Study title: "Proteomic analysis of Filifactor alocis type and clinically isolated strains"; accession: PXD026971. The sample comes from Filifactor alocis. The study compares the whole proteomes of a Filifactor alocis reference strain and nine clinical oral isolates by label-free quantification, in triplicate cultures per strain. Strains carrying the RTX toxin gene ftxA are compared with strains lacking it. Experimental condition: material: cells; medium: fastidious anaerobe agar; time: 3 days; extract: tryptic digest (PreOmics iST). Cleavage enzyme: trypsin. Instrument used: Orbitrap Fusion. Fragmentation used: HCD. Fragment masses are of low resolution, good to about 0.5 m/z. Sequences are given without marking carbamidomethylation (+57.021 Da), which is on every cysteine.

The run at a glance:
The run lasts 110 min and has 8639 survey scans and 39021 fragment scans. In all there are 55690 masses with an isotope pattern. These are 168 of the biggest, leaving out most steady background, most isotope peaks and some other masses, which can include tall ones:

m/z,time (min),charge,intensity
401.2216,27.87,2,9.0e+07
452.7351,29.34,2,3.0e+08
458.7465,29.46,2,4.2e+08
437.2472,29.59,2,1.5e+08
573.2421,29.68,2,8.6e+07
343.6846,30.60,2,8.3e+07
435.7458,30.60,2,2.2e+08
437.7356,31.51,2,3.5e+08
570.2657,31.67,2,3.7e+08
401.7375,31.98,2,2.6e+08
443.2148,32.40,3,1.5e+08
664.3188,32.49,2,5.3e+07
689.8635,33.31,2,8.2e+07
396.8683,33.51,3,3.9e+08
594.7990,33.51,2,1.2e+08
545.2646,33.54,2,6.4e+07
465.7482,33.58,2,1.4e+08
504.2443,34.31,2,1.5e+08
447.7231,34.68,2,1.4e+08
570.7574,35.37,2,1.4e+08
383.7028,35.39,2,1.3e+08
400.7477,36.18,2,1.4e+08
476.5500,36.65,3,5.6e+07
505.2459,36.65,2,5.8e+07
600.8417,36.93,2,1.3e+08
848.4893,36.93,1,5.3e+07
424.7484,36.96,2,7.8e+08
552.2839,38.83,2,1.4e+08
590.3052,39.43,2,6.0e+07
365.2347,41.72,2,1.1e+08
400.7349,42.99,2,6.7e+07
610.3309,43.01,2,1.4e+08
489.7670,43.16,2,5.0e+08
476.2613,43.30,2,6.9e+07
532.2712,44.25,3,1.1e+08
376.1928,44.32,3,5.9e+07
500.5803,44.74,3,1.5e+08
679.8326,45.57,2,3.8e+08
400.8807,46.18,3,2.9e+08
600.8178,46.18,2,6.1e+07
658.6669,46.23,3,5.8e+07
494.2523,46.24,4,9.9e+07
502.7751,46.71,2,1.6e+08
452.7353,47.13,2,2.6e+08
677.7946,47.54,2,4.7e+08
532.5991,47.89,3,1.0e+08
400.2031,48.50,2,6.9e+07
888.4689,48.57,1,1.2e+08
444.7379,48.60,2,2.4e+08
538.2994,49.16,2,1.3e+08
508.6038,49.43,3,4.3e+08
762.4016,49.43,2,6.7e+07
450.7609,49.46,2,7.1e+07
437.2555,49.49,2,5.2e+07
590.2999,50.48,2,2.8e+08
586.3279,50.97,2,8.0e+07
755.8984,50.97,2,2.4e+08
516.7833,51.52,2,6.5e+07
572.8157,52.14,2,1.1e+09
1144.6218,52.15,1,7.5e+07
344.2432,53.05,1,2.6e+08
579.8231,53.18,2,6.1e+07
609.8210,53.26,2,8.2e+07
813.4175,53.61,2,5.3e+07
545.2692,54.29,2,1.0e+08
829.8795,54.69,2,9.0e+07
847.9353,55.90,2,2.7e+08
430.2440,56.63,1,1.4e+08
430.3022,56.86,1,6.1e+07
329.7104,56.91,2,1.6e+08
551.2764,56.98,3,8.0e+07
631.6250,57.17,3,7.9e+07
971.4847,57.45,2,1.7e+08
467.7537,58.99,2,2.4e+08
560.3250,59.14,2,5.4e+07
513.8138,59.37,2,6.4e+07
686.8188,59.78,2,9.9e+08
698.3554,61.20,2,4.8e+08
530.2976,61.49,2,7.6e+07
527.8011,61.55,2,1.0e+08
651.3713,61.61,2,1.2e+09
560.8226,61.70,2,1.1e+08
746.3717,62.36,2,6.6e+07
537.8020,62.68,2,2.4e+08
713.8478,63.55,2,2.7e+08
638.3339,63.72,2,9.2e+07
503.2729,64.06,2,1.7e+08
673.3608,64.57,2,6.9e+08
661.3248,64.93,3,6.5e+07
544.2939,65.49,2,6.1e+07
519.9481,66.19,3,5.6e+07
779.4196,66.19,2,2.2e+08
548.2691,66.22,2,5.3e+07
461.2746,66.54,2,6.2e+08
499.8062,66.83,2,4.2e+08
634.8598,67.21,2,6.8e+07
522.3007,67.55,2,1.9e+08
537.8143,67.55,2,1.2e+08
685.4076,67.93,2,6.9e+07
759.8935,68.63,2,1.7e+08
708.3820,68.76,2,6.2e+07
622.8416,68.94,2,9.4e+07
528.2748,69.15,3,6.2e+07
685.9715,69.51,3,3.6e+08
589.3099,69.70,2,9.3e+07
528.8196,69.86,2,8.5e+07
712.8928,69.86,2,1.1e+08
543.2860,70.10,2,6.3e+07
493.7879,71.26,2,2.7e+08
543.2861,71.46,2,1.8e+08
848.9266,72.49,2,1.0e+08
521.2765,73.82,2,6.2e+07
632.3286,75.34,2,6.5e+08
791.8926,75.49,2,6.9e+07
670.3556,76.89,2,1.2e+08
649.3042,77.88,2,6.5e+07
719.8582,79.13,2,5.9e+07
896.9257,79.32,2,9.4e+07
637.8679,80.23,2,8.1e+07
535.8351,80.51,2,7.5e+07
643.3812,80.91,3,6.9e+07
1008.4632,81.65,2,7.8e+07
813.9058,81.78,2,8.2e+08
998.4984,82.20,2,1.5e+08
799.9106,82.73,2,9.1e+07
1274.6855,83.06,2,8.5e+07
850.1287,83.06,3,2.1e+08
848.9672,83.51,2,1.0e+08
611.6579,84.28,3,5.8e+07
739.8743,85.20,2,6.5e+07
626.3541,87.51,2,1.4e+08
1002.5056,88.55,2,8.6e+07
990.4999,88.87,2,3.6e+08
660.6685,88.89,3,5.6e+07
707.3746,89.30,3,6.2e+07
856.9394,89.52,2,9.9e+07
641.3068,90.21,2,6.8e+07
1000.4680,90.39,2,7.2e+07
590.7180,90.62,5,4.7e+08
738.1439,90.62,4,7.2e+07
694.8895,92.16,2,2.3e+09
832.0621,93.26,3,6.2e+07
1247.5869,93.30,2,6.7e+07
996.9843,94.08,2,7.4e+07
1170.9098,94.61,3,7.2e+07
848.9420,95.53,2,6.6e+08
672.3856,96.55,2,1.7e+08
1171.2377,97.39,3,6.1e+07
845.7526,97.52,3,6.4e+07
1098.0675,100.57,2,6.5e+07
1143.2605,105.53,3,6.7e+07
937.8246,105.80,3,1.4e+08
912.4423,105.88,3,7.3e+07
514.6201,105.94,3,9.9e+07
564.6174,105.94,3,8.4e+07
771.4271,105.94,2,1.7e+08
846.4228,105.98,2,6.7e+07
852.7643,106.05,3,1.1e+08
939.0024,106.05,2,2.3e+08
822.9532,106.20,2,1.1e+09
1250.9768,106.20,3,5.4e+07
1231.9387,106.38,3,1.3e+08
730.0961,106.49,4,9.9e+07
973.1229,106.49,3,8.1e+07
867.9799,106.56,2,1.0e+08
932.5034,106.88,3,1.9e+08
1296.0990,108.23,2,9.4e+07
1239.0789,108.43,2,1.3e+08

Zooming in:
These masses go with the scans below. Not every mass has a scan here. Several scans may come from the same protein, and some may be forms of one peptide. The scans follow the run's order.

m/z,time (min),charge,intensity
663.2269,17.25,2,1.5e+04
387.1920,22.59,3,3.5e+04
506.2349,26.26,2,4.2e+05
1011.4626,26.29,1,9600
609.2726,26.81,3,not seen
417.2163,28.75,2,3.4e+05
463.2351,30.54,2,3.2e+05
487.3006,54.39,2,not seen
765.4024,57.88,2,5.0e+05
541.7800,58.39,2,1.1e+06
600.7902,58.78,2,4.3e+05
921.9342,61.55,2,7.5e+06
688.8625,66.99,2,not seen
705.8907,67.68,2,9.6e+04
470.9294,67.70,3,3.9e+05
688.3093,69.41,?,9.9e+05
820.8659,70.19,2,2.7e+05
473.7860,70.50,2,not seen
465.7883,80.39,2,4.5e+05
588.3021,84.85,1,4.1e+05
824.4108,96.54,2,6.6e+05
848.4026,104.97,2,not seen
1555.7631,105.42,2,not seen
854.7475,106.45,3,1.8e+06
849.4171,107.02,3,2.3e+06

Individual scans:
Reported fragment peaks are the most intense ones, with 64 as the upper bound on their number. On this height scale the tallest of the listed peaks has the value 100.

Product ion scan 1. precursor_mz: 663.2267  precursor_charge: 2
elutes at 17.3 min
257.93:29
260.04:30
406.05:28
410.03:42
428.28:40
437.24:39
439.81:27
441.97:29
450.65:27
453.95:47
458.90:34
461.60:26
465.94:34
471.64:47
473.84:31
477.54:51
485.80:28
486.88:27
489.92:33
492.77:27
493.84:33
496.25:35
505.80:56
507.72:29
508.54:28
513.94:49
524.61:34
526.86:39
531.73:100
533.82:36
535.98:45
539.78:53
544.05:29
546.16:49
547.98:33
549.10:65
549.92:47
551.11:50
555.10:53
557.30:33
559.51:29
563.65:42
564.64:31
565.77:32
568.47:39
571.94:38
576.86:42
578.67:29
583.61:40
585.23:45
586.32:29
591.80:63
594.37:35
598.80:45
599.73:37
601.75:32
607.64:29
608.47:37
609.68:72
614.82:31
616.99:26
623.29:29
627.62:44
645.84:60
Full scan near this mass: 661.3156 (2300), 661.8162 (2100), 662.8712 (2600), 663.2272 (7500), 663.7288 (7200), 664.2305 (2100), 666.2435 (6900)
Rank 1: no peptide assigned

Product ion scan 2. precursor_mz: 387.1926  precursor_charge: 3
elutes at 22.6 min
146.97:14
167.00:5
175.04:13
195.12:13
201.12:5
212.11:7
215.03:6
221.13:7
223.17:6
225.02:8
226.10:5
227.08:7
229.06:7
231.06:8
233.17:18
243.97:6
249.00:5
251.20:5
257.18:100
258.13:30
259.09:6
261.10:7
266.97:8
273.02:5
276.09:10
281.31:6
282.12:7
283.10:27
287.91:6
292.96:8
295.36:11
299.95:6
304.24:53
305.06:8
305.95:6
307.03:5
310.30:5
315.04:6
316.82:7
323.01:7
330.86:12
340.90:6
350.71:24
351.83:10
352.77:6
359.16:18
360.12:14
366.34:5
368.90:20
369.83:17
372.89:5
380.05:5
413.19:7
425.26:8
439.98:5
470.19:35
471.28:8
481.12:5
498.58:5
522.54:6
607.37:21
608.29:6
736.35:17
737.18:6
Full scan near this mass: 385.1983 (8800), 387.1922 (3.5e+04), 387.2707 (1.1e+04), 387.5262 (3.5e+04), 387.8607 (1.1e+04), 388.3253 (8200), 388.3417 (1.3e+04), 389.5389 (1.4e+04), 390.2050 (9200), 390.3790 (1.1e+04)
Rank 1: YFLEHGHTR
ID confidence: 99%
Source protein: Sugar-binding domain protein (HMPREF0389_00037, D6GR33)
Peak annotations:
175.04,y1
276.09,y2
283.10,a2
304.24,y5++
368.90,y6++
413.19,y3
425.26,y7++
470.19,y4
471.28,y4 M+1
607.37,y5
608.29,y5 M+1
736.35,y6
737.18,y6 M+1

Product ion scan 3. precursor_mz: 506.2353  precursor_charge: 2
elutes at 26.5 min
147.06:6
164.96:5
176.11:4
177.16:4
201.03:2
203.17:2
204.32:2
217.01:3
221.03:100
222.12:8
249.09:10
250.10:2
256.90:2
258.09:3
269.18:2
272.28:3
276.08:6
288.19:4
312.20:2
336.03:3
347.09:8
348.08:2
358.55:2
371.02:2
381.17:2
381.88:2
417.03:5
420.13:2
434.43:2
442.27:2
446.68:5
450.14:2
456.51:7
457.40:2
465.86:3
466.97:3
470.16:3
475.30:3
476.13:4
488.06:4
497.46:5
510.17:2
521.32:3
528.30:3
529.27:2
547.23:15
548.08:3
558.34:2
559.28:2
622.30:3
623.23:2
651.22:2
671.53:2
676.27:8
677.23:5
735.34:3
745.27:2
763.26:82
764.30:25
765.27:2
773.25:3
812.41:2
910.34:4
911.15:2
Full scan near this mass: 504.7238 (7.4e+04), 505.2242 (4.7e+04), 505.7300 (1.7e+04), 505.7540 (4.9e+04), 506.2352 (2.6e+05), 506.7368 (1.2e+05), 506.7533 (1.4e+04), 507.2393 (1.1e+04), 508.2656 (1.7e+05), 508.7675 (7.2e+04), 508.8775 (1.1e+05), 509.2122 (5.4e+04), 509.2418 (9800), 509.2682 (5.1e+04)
Rank 1: TFSEAEAEK
ID confidence: 99%
Source protein: Uncharacterized protein (HMPREF0389_01032, D6GQQ7)
Peak annotations:
147.06,y1
221.03,a2
249.09,b2
258.09,y2-H2O
276.08,y2
336.03,b3
347.09,y3
476.13,y4
547.23,y5
548.08,y5 M+1
676.27,y6
745.27,y7-H2O
763.26,y7
764.30,y7 M+1
910.34,y8
911.15,y8 M+1

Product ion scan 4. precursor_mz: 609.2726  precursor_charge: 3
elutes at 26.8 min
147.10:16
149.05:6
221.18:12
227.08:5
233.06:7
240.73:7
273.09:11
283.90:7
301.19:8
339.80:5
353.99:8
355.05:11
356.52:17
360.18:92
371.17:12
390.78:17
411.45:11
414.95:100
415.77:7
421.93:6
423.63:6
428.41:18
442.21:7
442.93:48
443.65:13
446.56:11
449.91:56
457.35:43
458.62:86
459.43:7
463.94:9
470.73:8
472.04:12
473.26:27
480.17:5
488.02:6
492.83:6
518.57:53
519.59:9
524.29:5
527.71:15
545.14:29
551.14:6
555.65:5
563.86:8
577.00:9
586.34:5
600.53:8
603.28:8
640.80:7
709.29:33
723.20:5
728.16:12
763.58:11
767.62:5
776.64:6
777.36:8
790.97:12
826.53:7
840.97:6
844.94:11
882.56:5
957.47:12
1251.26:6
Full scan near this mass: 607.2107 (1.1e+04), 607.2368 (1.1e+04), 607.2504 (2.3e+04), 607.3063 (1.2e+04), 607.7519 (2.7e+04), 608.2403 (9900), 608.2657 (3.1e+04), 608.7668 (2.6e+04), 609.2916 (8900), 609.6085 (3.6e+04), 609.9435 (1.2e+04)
Rank 1: no reliable match

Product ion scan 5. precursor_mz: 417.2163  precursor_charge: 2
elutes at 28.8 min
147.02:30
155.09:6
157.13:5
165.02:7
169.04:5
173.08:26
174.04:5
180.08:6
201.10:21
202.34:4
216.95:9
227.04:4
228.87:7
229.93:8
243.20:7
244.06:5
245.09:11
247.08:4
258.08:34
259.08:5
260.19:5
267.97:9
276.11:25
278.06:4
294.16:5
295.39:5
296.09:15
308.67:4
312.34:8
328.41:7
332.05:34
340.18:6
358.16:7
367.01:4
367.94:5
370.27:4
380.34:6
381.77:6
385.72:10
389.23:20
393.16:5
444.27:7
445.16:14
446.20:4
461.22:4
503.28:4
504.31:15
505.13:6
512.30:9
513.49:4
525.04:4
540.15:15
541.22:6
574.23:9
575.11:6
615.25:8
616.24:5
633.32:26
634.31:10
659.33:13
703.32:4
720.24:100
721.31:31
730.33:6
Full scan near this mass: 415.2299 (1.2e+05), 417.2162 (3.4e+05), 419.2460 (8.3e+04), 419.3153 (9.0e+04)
Rank 1: LSEDIEK
ID confidence: 99%
Source protein: Sugar-binding domain protein (HMPREF0389_00037, D6GR33)
Peak annotations:
147.02,y1
173.08,a2
201.10,b2
258.08,y2-H2O
276.11,y2
389.23,y3
445.16,b4
446.20,b4 M+1
504.31,y4
505.13,y4 M+1
540.15,b5-H2O
541.22,b5-H2O M+1
615.25,y5-H2O
633.32,y5
634.31,y5 M+1
659.33,a6
703.32,y6-NH3
720.24,y6
721.31,y6 M+1

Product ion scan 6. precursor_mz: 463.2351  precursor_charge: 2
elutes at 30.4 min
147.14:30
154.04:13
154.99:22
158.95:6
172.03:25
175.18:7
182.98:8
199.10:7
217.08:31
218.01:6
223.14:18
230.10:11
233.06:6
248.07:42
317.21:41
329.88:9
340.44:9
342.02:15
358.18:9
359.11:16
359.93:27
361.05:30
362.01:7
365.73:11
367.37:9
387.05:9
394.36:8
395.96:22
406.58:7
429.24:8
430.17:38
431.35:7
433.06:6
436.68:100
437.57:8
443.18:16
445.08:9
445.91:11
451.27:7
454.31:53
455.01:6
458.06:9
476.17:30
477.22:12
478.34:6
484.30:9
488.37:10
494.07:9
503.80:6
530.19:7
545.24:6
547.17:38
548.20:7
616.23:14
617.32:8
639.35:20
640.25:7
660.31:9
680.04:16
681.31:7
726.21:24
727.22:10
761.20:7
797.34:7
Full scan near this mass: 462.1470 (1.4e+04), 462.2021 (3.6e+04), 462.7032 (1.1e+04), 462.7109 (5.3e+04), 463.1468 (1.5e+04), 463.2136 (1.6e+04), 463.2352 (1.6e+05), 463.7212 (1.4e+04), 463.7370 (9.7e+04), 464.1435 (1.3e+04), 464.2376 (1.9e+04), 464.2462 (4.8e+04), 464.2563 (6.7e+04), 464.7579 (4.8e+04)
Rank 1: QASYDITK
ID confidence: 99%
Source protein: Sugar-binding domain protein (HMPREF0389_00037, D6GR33)
Peak annotations:
147.14,y1
172.03,a2
182.98,b2-NH3
248.07,y2
361.05,y3
362.01,y3 M+1
433.06,b4-NH3
454.31,p-H2O++
476.17,y4
477.22,y4 M+1
547.17,b5-H2O
639.35,y5
640.25,y5 M+1
660.31,b6-H2O
726.21,y6
727.22,y6 M+1
761.20,b7-H2O
797.34,y7

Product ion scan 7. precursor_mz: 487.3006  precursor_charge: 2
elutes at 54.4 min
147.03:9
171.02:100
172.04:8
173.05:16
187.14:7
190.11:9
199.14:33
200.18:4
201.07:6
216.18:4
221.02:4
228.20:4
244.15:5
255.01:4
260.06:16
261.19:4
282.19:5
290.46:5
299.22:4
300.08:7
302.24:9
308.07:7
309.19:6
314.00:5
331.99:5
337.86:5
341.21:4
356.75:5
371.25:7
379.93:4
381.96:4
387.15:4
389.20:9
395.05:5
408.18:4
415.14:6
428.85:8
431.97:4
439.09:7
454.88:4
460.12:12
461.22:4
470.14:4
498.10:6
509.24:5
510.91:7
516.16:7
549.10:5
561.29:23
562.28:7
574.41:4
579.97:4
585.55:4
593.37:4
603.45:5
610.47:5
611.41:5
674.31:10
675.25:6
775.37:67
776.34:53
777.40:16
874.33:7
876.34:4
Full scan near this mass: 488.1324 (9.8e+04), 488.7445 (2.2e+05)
Rank 1: VVTLTAELK
ID confidence: 99%
Source protein: Sugar-binding domain protein (HMPREF0389_00037, D6GR33)
Peak annotations:
147.03,y1
171.02,a2
199.14,b2
260.06,y2
282.19,b3-H2O
300.08,b3
389.20,y3
460.12,y4
461.22,y4 M+1
561.29,y5
562.28,y5 M+1
674.31,y6
775.37,y7

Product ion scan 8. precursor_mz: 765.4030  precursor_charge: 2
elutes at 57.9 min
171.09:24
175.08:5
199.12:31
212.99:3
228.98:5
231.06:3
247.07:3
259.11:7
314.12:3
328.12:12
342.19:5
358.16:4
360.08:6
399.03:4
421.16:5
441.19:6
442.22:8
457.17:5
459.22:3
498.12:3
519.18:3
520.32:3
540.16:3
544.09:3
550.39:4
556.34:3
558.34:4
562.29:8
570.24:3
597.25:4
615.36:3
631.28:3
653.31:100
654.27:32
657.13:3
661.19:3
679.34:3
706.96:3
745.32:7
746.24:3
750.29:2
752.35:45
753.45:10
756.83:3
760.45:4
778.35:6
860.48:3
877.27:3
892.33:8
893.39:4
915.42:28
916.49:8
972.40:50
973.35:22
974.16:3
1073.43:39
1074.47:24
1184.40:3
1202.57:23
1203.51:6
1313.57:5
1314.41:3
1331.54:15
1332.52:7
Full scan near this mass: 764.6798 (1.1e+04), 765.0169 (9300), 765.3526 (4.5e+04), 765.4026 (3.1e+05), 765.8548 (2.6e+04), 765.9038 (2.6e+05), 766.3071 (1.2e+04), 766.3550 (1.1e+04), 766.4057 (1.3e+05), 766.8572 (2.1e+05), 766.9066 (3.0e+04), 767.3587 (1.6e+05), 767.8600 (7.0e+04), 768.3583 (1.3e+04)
Rank 1: VVEETGYVPNPVAR
ID confidence: 99%
Source protein: Sugar-binding domain protein (HMPREF0389_00037, D6GR33)
Peak annotations:
171.09,a2
175.08,y1
199.12,b2
228.98,y2-NH3
328.12,b3
442.22,y4
457.17,b4
540.16,b5-H2O
556.34,y5
558.34,b5
597.25,b6-H2O
615.36,b6
653.31,y6
654.27,y6 M+1
750.29,a7
752.35,y7
753.45,y7 M+1
778.35,b7
877.27,b8
915.42,y8
916.49,y8 M+1
972.40,y9
973.35,y9 M+1
1073.43,y10
1074.47,y10 M+1
1202.57,y11
1203.51,y11 M+1
1313.57,y12-H2O
1314.41,y12-H2O M+1
1331.54,y12
1332.52,y12 M+1

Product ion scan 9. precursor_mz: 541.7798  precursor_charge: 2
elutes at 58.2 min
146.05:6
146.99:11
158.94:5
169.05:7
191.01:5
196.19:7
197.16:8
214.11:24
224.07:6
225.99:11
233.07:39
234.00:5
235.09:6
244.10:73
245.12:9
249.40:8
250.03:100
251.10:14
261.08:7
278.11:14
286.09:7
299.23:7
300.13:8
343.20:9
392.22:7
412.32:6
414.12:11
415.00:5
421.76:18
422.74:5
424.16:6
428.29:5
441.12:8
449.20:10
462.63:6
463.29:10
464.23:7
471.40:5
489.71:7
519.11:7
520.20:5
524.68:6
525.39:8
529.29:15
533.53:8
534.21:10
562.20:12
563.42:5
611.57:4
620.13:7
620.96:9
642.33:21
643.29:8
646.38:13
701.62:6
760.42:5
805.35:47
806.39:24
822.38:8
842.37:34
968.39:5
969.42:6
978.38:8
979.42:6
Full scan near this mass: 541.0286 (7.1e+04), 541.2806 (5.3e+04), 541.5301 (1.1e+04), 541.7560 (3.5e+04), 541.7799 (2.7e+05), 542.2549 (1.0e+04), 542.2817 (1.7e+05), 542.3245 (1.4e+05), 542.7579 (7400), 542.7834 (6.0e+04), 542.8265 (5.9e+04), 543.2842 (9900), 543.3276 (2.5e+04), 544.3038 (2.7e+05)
Rank 1: NYYLDAVPK
ID confidence: 99%
Source protein: Uncharacterized protein (HMPREF0389_01032, D6GQQ7)
Peak annotations:
146.99,y1
244.10,y2
250.03,a2
261.08,b2-NH3
278.11,b2
343.20,y3
414.12,y4
424.16,b3-NH3
441.12,b3
529.29,y5
642.33,y6
643.29,y6 M+1
805.35,y7
806.39,y7 M+1
822.38,b7-NH3
968.39,y8

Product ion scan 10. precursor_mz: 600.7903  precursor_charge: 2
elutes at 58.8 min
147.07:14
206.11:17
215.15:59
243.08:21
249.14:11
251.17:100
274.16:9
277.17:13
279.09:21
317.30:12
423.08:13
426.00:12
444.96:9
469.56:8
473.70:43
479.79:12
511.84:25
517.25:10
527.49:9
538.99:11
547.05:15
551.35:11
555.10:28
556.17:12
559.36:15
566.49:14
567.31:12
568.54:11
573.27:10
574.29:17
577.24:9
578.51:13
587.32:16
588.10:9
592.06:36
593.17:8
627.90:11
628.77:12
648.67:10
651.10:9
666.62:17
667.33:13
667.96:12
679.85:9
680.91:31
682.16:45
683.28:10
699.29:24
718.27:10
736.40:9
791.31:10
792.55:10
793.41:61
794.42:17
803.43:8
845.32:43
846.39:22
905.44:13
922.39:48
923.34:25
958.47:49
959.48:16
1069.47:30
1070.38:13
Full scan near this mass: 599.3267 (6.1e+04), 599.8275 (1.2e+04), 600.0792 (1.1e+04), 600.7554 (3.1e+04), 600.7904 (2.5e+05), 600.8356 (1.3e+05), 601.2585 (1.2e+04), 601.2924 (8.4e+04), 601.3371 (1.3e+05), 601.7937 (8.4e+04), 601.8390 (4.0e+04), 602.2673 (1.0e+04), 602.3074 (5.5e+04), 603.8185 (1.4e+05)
Rank 1: MFEGYQNALK
ID confidence: 99%
Source protein: Sugar-binding domain protein (HMPREF0389_00037, D6GR33)
Peak annotations:
147.07,y1
243.08,y2-NH3
251.17,a2
279.09,b2
573.27,y5
592.06,p-H2O++
736.40,y6
793.41,y7
794.42,y7 M+1
905.44,y8-NH3
922.39,y8
1069.47,y9
1070.38,y9 M+1

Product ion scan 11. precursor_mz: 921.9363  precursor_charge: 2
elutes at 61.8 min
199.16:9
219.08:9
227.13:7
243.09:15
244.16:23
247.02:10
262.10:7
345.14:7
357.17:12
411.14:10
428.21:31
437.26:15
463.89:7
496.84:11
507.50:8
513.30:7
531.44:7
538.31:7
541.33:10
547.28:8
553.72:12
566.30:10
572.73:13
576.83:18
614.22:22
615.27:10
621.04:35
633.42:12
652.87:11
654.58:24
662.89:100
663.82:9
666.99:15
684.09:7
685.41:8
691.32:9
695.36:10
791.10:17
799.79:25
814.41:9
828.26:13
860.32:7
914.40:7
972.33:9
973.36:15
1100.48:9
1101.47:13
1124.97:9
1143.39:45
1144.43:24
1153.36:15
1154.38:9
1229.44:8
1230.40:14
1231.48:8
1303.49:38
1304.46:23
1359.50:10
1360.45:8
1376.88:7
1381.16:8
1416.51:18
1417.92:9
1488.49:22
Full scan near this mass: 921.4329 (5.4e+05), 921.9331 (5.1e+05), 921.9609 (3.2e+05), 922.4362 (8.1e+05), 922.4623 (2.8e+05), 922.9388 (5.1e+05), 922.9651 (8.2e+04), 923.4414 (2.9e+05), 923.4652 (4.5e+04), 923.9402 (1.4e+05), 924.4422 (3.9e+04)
Rank 1: unassigned

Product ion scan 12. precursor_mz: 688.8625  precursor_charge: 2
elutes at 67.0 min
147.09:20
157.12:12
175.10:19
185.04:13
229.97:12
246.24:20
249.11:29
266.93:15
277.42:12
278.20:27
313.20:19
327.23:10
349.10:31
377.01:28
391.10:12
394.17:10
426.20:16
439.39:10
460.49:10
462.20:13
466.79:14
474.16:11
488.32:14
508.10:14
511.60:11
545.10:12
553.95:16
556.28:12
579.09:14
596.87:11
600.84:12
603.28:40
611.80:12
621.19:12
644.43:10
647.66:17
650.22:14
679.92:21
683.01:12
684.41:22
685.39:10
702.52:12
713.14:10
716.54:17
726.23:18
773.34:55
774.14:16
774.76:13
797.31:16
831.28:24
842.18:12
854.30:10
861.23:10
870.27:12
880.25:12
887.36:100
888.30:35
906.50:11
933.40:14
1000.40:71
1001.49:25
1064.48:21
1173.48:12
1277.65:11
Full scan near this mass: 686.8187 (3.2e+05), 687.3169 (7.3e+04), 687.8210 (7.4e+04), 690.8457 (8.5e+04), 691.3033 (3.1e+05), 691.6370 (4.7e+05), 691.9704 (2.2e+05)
Rank 1: VGGYLNGIEEVAR
ID confidence: 99%
Source protein: Sugar-binding domain protein (HMPREF0389_00037, D6GR33)
Peak annotations:
157.12,b2
175.10,y1
246.24,y2
327.23,y3-H2O
349.10,a4
377.01,b4
462.20,a5
474.16,y4
603.28,y5
679.92,p-H2O++
716.54,y6
773.34,y7
774.14,y7 M+1
887.36,y8
888.30,y8 M+1
1000.40,y9
1001.49,y9 M+1
1277.65,y12

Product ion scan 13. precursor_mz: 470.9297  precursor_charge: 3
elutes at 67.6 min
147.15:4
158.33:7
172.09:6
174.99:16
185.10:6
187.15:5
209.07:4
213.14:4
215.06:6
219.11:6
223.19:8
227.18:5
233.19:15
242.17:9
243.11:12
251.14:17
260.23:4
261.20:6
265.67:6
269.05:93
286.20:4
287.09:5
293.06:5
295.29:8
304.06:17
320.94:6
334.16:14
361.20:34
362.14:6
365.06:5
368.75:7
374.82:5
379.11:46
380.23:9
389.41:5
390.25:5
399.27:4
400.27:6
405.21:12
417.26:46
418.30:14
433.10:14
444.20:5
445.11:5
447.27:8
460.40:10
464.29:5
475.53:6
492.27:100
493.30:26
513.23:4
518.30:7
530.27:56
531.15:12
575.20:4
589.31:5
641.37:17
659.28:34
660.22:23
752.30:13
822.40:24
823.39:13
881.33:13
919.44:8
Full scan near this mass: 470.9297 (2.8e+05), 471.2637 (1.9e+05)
Rank 1: HIQLPYEIIER
ID confidence: 99%
Source protein: Sugar-binding domain protein (HMPREF0389_00037, D6GR33)
Peak annotations:
174.99,y1
209.07,y3++
251.14,b2
265.67,y4++
287.09,y2-NH3
295.29,b5++
304.06,y2
361.20,b3-H2O
379.11,b3
380.23,b3 M+1
417.26,y3
418.30,y3 M+1
460.40,y7++
492.27,b4
493.30,b4 M+1
513.23,y4-NH3
530.27,y4
531.15,y4 M+1
589.31,b5
659.28,y5
752.30,b6
822.40,y6
823.39,y6 M+1
881.33,b7
919.44,y7

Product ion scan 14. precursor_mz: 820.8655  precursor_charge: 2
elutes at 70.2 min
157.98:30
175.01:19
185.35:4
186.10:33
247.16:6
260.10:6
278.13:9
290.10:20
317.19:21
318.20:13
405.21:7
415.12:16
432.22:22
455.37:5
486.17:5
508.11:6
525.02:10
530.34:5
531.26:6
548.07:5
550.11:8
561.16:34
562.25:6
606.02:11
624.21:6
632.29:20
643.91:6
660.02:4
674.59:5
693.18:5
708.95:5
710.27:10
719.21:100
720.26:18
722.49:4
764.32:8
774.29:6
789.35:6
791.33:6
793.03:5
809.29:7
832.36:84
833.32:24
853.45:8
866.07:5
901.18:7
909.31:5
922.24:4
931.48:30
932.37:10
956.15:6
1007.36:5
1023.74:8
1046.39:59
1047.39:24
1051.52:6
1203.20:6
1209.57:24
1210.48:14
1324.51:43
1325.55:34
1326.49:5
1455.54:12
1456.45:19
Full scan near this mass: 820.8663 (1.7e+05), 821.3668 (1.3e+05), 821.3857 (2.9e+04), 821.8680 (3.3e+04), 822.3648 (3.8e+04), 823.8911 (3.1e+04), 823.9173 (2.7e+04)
Rank 1: NAMDYDVISAGVDDR
ID confidence: 99%
Source protein: Sugar-binding domain protein (HMPREF0389_00037, D6GR33)
Peak annotations:
157.98,a2
175.01,y1
186.10,b2
290.10,y2
317.19,b3
405.21,y3
415.12,b4-NH3
432.22,b4
486.17,y4-H2O
561.16,y5
562.25,y5 M+1
632.29,y6
693.18,b6-NH3
710.27,b6
719.21,y7
720.26,y7 M+1
764.32,y14++
791.33,b7-H2O
809.29,b7
832.36,y8
833.32,y8 M+1
922.24,b8
931.48,y9
932.37,y9 M+1
1046.39,y10
1047.39,y10 M+1
1209.57,y11
1210.48,y11 M+1
1324.51,y12
1325.55,y12 M+1
1455.54,y13

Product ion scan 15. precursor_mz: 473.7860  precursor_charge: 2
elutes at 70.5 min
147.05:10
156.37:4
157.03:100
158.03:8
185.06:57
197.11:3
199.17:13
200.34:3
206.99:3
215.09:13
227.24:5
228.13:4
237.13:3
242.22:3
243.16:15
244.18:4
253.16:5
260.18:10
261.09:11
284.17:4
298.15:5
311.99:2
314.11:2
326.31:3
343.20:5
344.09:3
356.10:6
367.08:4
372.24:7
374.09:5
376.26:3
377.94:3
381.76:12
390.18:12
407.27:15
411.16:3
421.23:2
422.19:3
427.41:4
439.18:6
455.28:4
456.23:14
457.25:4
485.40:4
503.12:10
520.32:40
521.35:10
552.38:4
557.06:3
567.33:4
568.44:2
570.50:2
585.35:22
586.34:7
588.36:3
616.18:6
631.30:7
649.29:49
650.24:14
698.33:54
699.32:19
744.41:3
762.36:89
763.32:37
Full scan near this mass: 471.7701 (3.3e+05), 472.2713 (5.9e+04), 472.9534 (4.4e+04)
Rank 1: ALLELM[Oxidation]LK
ID confidence: 99%
Source protein: Uncharacterized protein (HMPREF0389_01032, D6GQQ7)
Peak annotations:
147.05,y1
157.03,a2
185.06,b2
242.22,y2-H2O
243.16,y2-NH3
260.18,y2
261.09,y4++
298.15,b3
381.76,y6++
390.18,y3-NH3
407.27,y3
520.32,y4
521.35,y4 M+1
631.30,y5-H2O
649.29,y5
650.24,y5 M+1
744.41,y6-H2O
762.36,y6
763.32,y6 M+1

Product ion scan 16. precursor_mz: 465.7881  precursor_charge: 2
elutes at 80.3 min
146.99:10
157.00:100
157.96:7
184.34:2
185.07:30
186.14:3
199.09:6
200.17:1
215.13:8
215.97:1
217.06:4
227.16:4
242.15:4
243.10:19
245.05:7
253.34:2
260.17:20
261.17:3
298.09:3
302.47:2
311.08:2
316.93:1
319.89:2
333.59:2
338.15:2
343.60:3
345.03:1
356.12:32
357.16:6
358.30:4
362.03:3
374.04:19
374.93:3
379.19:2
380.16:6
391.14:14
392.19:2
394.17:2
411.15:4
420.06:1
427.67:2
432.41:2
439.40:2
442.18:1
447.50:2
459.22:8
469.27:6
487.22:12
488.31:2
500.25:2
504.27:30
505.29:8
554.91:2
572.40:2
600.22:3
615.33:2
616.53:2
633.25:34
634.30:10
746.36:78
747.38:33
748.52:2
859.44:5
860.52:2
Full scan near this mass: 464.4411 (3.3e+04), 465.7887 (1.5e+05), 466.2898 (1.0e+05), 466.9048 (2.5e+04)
Against scan 15, the neutral mass is about 16.00 Da lighter. Shared peaks include that scan's b2, b3, y1 and y2. Moved by the same mass: scan 15's y3 to 391.14, y4 to 504.27, y5 to 633.25, y6 to 746.36.
Rank 1: ALLELMLK
ID confidence: 99%
Source protein: Uncharacterized protein (HMPREF0389_01032, D6GQQ7)
Peak annotations:
146.99,y1
157.00,a2
185.07,b2
242.15,y2-H2O
243.10,y2-NH3
260.17,y2
298.09,b3
374.04,y3-NH3 or y6++
391.14,y3
392.19,y3 M+1
487.22,y4-NH3
488.31,y4-NH3 M+1
504.27,y4
505.29,y4 M+1
615.33,y5-H2O
633.25,y5
634.30,y5 M+1
746.36,y6
747.38,y6 M+1
859.44,y7
860.52,y7 M+1

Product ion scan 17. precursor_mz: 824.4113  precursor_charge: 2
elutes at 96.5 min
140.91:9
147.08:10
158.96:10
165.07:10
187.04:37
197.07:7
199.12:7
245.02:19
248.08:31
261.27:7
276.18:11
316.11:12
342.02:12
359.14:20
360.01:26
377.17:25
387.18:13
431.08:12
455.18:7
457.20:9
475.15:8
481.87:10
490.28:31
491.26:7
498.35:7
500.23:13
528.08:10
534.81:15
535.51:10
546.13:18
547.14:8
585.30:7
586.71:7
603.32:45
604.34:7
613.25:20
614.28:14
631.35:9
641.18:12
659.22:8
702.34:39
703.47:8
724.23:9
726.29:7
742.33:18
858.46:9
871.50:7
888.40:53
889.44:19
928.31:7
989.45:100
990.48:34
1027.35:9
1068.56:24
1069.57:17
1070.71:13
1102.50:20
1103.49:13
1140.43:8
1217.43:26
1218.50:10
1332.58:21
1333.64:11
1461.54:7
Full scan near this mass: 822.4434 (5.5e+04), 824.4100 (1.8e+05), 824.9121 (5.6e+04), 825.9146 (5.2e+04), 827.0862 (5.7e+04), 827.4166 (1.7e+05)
Rank 1: ADEDDLTWVLLETK
ID confidence: 99%
Source protein: Uncharacterized protein (HMPREF0389_01032, D6GQQ7)
Peak annotations:
147.08,y1
187.04,b2
248.08,y2
316.11,b3
359.14,y3-H2O
360.01,y3-NH3
377.17,y3
431.08,b4
490.28,y4
491.26,y4 M+1
528.08,b5-H2O
546.13,b5
547.14,b5 M+1
585.30,y5-H2O
603.32,y5
604.34,y5 M+1
641.18,b6-H2O
659.22,b6
702.34,y6
703.47,y6 M+1
871.50,y7-NH3
888.40,y7
889.44,y7 M+1
928.31,b8-H2O
989.45,y8
990.48,y8 M+1
1027.35,b9-H2O
1102.50,y9
1103.49,y9 M+1
1140.43,b10-H2O
1332.58,y11
1333.64,y11 M+1
1461.54,y12

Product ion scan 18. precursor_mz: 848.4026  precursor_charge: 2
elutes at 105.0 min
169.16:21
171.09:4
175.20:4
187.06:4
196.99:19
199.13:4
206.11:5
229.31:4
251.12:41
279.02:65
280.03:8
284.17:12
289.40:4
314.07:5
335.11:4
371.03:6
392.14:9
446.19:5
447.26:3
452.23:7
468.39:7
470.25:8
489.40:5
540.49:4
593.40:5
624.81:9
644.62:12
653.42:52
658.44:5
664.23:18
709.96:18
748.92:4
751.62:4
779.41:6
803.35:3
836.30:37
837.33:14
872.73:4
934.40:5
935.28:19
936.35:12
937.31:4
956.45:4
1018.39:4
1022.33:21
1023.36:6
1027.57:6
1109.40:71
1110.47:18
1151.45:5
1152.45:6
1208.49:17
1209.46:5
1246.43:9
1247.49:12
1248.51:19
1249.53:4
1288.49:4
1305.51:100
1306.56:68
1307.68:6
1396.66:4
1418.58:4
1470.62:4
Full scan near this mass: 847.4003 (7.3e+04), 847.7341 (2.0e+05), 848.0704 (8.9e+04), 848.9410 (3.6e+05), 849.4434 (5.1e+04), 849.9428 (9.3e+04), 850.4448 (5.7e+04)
Rank 1: not identified

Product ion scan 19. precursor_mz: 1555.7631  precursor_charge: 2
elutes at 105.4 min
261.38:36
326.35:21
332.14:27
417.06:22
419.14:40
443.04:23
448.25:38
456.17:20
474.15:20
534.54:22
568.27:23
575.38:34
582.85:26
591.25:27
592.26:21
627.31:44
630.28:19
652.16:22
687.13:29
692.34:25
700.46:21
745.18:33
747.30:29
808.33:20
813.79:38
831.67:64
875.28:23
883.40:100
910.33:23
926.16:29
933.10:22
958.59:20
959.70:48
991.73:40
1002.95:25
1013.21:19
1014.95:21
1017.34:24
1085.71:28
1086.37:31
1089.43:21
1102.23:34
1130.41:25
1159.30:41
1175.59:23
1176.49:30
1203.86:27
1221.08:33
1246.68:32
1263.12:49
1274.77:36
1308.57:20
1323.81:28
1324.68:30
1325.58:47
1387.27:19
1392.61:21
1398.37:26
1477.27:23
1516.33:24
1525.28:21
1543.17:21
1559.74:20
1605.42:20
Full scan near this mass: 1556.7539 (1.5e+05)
Rank 1: none found

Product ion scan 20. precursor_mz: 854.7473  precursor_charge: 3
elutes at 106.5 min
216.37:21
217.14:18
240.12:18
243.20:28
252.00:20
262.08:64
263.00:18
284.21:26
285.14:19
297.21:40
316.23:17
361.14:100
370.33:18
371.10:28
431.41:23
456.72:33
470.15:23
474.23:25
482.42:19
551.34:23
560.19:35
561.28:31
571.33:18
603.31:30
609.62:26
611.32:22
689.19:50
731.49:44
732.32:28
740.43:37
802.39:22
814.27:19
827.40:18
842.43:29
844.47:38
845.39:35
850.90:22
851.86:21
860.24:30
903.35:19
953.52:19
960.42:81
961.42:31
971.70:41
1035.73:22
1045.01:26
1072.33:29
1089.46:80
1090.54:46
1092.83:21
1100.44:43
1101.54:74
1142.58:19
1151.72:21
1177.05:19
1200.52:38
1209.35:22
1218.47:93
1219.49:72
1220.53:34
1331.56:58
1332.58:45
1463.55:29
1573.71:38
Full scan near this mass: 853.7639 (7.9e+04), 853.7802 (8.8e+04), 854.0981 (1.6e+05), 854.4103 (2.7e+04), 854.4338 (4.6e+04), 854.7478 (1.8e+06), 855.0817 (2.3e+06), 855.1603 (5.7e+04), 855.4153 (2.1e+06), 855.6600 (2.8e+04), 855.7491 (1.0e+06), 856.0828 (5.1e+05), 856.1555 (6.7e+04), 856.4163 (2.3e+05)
Rank 1: M[Oxidation]NVLEQIQQMIEEGTLEEFHK
ID confidence: 99%
Source protein: Uncharacterized protein (HMPREF0389_01032, D6GQQ7)
Peak annotations:
262.08,b2
284.21,y2
361.14,b3
474.23,b4
560.19,y4
603.31,b5
609.62,y10++
611.32,y15+++
689.19,y5
802.39,y6
827.40,b7-NH3
844.47,b7
850.90,y14-H2O++
860.24,y14++
903.35,y7
960.42,y8
961.42,y8 M+1
1045.01,y17++
1089.46,y9
1090.54,y9 M+1
1100.44,b9
1101.54,y18++
1218.47,y10
1219.49,y10 M+1
1331.56,y11
1332.58,y11 M+1

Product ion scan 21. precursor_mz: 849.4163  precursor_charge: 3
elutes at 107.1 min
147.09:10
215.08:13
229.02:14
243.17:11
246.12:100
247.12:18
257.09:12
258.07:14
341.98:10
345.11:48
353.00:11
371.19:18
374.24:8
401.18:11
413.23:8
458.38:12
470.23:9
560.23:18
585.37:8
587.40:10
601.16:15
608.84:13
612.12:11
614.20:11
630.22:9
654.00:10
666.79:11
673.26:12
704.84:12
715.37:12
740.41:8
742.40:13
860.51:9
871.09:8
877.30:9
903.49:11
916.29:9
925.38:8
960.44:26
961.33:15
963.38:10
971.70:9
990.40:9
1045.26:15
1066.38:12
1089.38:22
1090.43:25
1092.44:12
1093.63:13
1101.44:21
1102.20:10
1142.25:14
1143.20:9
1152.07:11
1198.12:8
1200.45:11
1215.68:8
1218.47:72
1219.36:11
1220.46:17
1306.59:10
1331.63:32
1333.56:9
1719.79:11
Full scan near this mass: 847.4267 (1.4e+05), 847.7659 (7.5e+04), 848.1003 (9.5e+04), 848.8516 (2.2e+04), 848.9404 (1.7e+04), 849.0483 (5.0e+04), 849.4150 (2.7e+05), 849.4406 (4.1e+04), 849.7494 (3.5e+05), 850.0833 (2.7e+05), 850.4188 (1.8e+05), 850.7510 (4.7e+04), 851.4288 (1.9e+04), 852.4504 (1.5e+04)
Compared with scan 20, the neutral mass is about 15.99 Da lighter. Shared peaks include scan 20's y4, y7, y8, y9, y10, y11, y17++ and y18++. Shifted by that mass: scan 20's b2 to 246.12, b3 to 345.11.
Rank 1: MNVLEQIQQMIEEGTLEEFHK
ID confidence: 99%
Source protein: Uncharacterized protein (HMPREF0389_01032, D6GQQ7)
Peak annotations:
147.09,y1
229.02,b2-NH3
246.12,b2
345.11,b3
413.23,y3-H2O
560.23,y4
654.00,y16+++
666.79,y11++
715.37,b6
903.49,y7
916.29,y15++
960.44,y8
961.33,y8 M+1
1045.26,y17++
1089.38,y9
1101.44,y18++
1142.25,y19-H2O++
1215.68,b10
1218.47,y10
1219.36,y10 M+1
1331.63,y11

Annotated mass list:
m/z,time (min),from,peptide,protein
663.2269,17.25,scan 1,unknown,-
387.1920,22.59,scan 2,YFLEHGHTR,Sugar-binding domain protein (D6GR33)
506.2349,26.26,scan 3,TFSEAEAEK,Uncharacterized protein (D6GQQ7)
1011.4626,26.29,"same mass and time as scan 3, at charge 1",TFSEAEAEK,Uncharacterized protein (D6GQQ7)
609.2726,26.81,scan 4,unknown,-
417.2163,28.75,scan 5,LSEDIEK,Sugar-binding domain protein (D6GR33)
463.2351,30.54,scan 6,QASYDITK,Sugar-binding domain protein (D6GR33)
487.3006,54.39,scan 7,VVTLTAELK,Sugar-binding domain protein (D6GR33)
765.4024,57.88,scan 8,VVEETGYVPNPVAR,Sugar-binding domain protein (D6GR33)
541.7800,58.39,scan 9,NYYLDAVPK,Uncharacterized protein (D6GQQ7)
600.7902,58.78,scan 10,MFEGYQNALK,Sugar-binding domain protein (D6GR33)
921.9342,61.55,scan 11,unknown,-
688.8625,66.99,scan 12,VGGYLNGIEEVAR,Sugar-binding domain protein (D6GR33)
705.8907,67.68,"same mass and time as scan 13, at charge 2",HIQLPYEIIER,Sugar-binding domain protein (D6GR33)
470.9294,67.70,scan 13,HIQLPYEIIER,Sugar-binding domain protein (D6GR33)
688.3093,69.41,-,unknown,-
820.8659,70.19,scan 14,NAMDYDVISAGVDDR,Sugar-binding domain protein (D6GR33)
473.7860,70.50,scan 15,ALLELM[Oxidation]LK,Uncharacterized protein (D6GQQ7)
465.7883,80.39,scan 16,ALLELMLK,Uncharacterized protein (D6GQQ7)
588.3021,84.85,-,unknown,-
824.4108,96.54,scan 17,ADEDDLTWVLLETK,Uncharacterized protein (D6GQQ7)
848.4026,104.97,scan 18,unknown,-
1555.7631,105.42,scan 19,unknown,-
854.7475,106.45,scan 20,M[Oxidation]NVLEQIQQMIEEGTLEEFHK,Uncharacterized protein (D6GQQ7)
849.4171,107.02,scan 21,MNVLEQIQQMIEEGTLEEFHK,Uncharacterized protein (D6GQQ7)

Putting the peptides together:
- Scans 2, 5, 6, 7, 8, 10, 12, 13 and 14: 9 peptides of Sugar-binding domain protein (HMPREF0389_00037, D6GR33). These scans cover residues 40-53, 75-87, 131-139, 148-179, 187-193, 196-205 and 318-328 of its 338 residues.
- Scans 3, 9, 15, 16, 17, 20 and 21: 5 peptides of Uncharacterized protein (HMPREF0389_01032, D6GQQ7). These scans cover residues 1-30, 38-45, 111-119 and 143-156 of its 183 residues.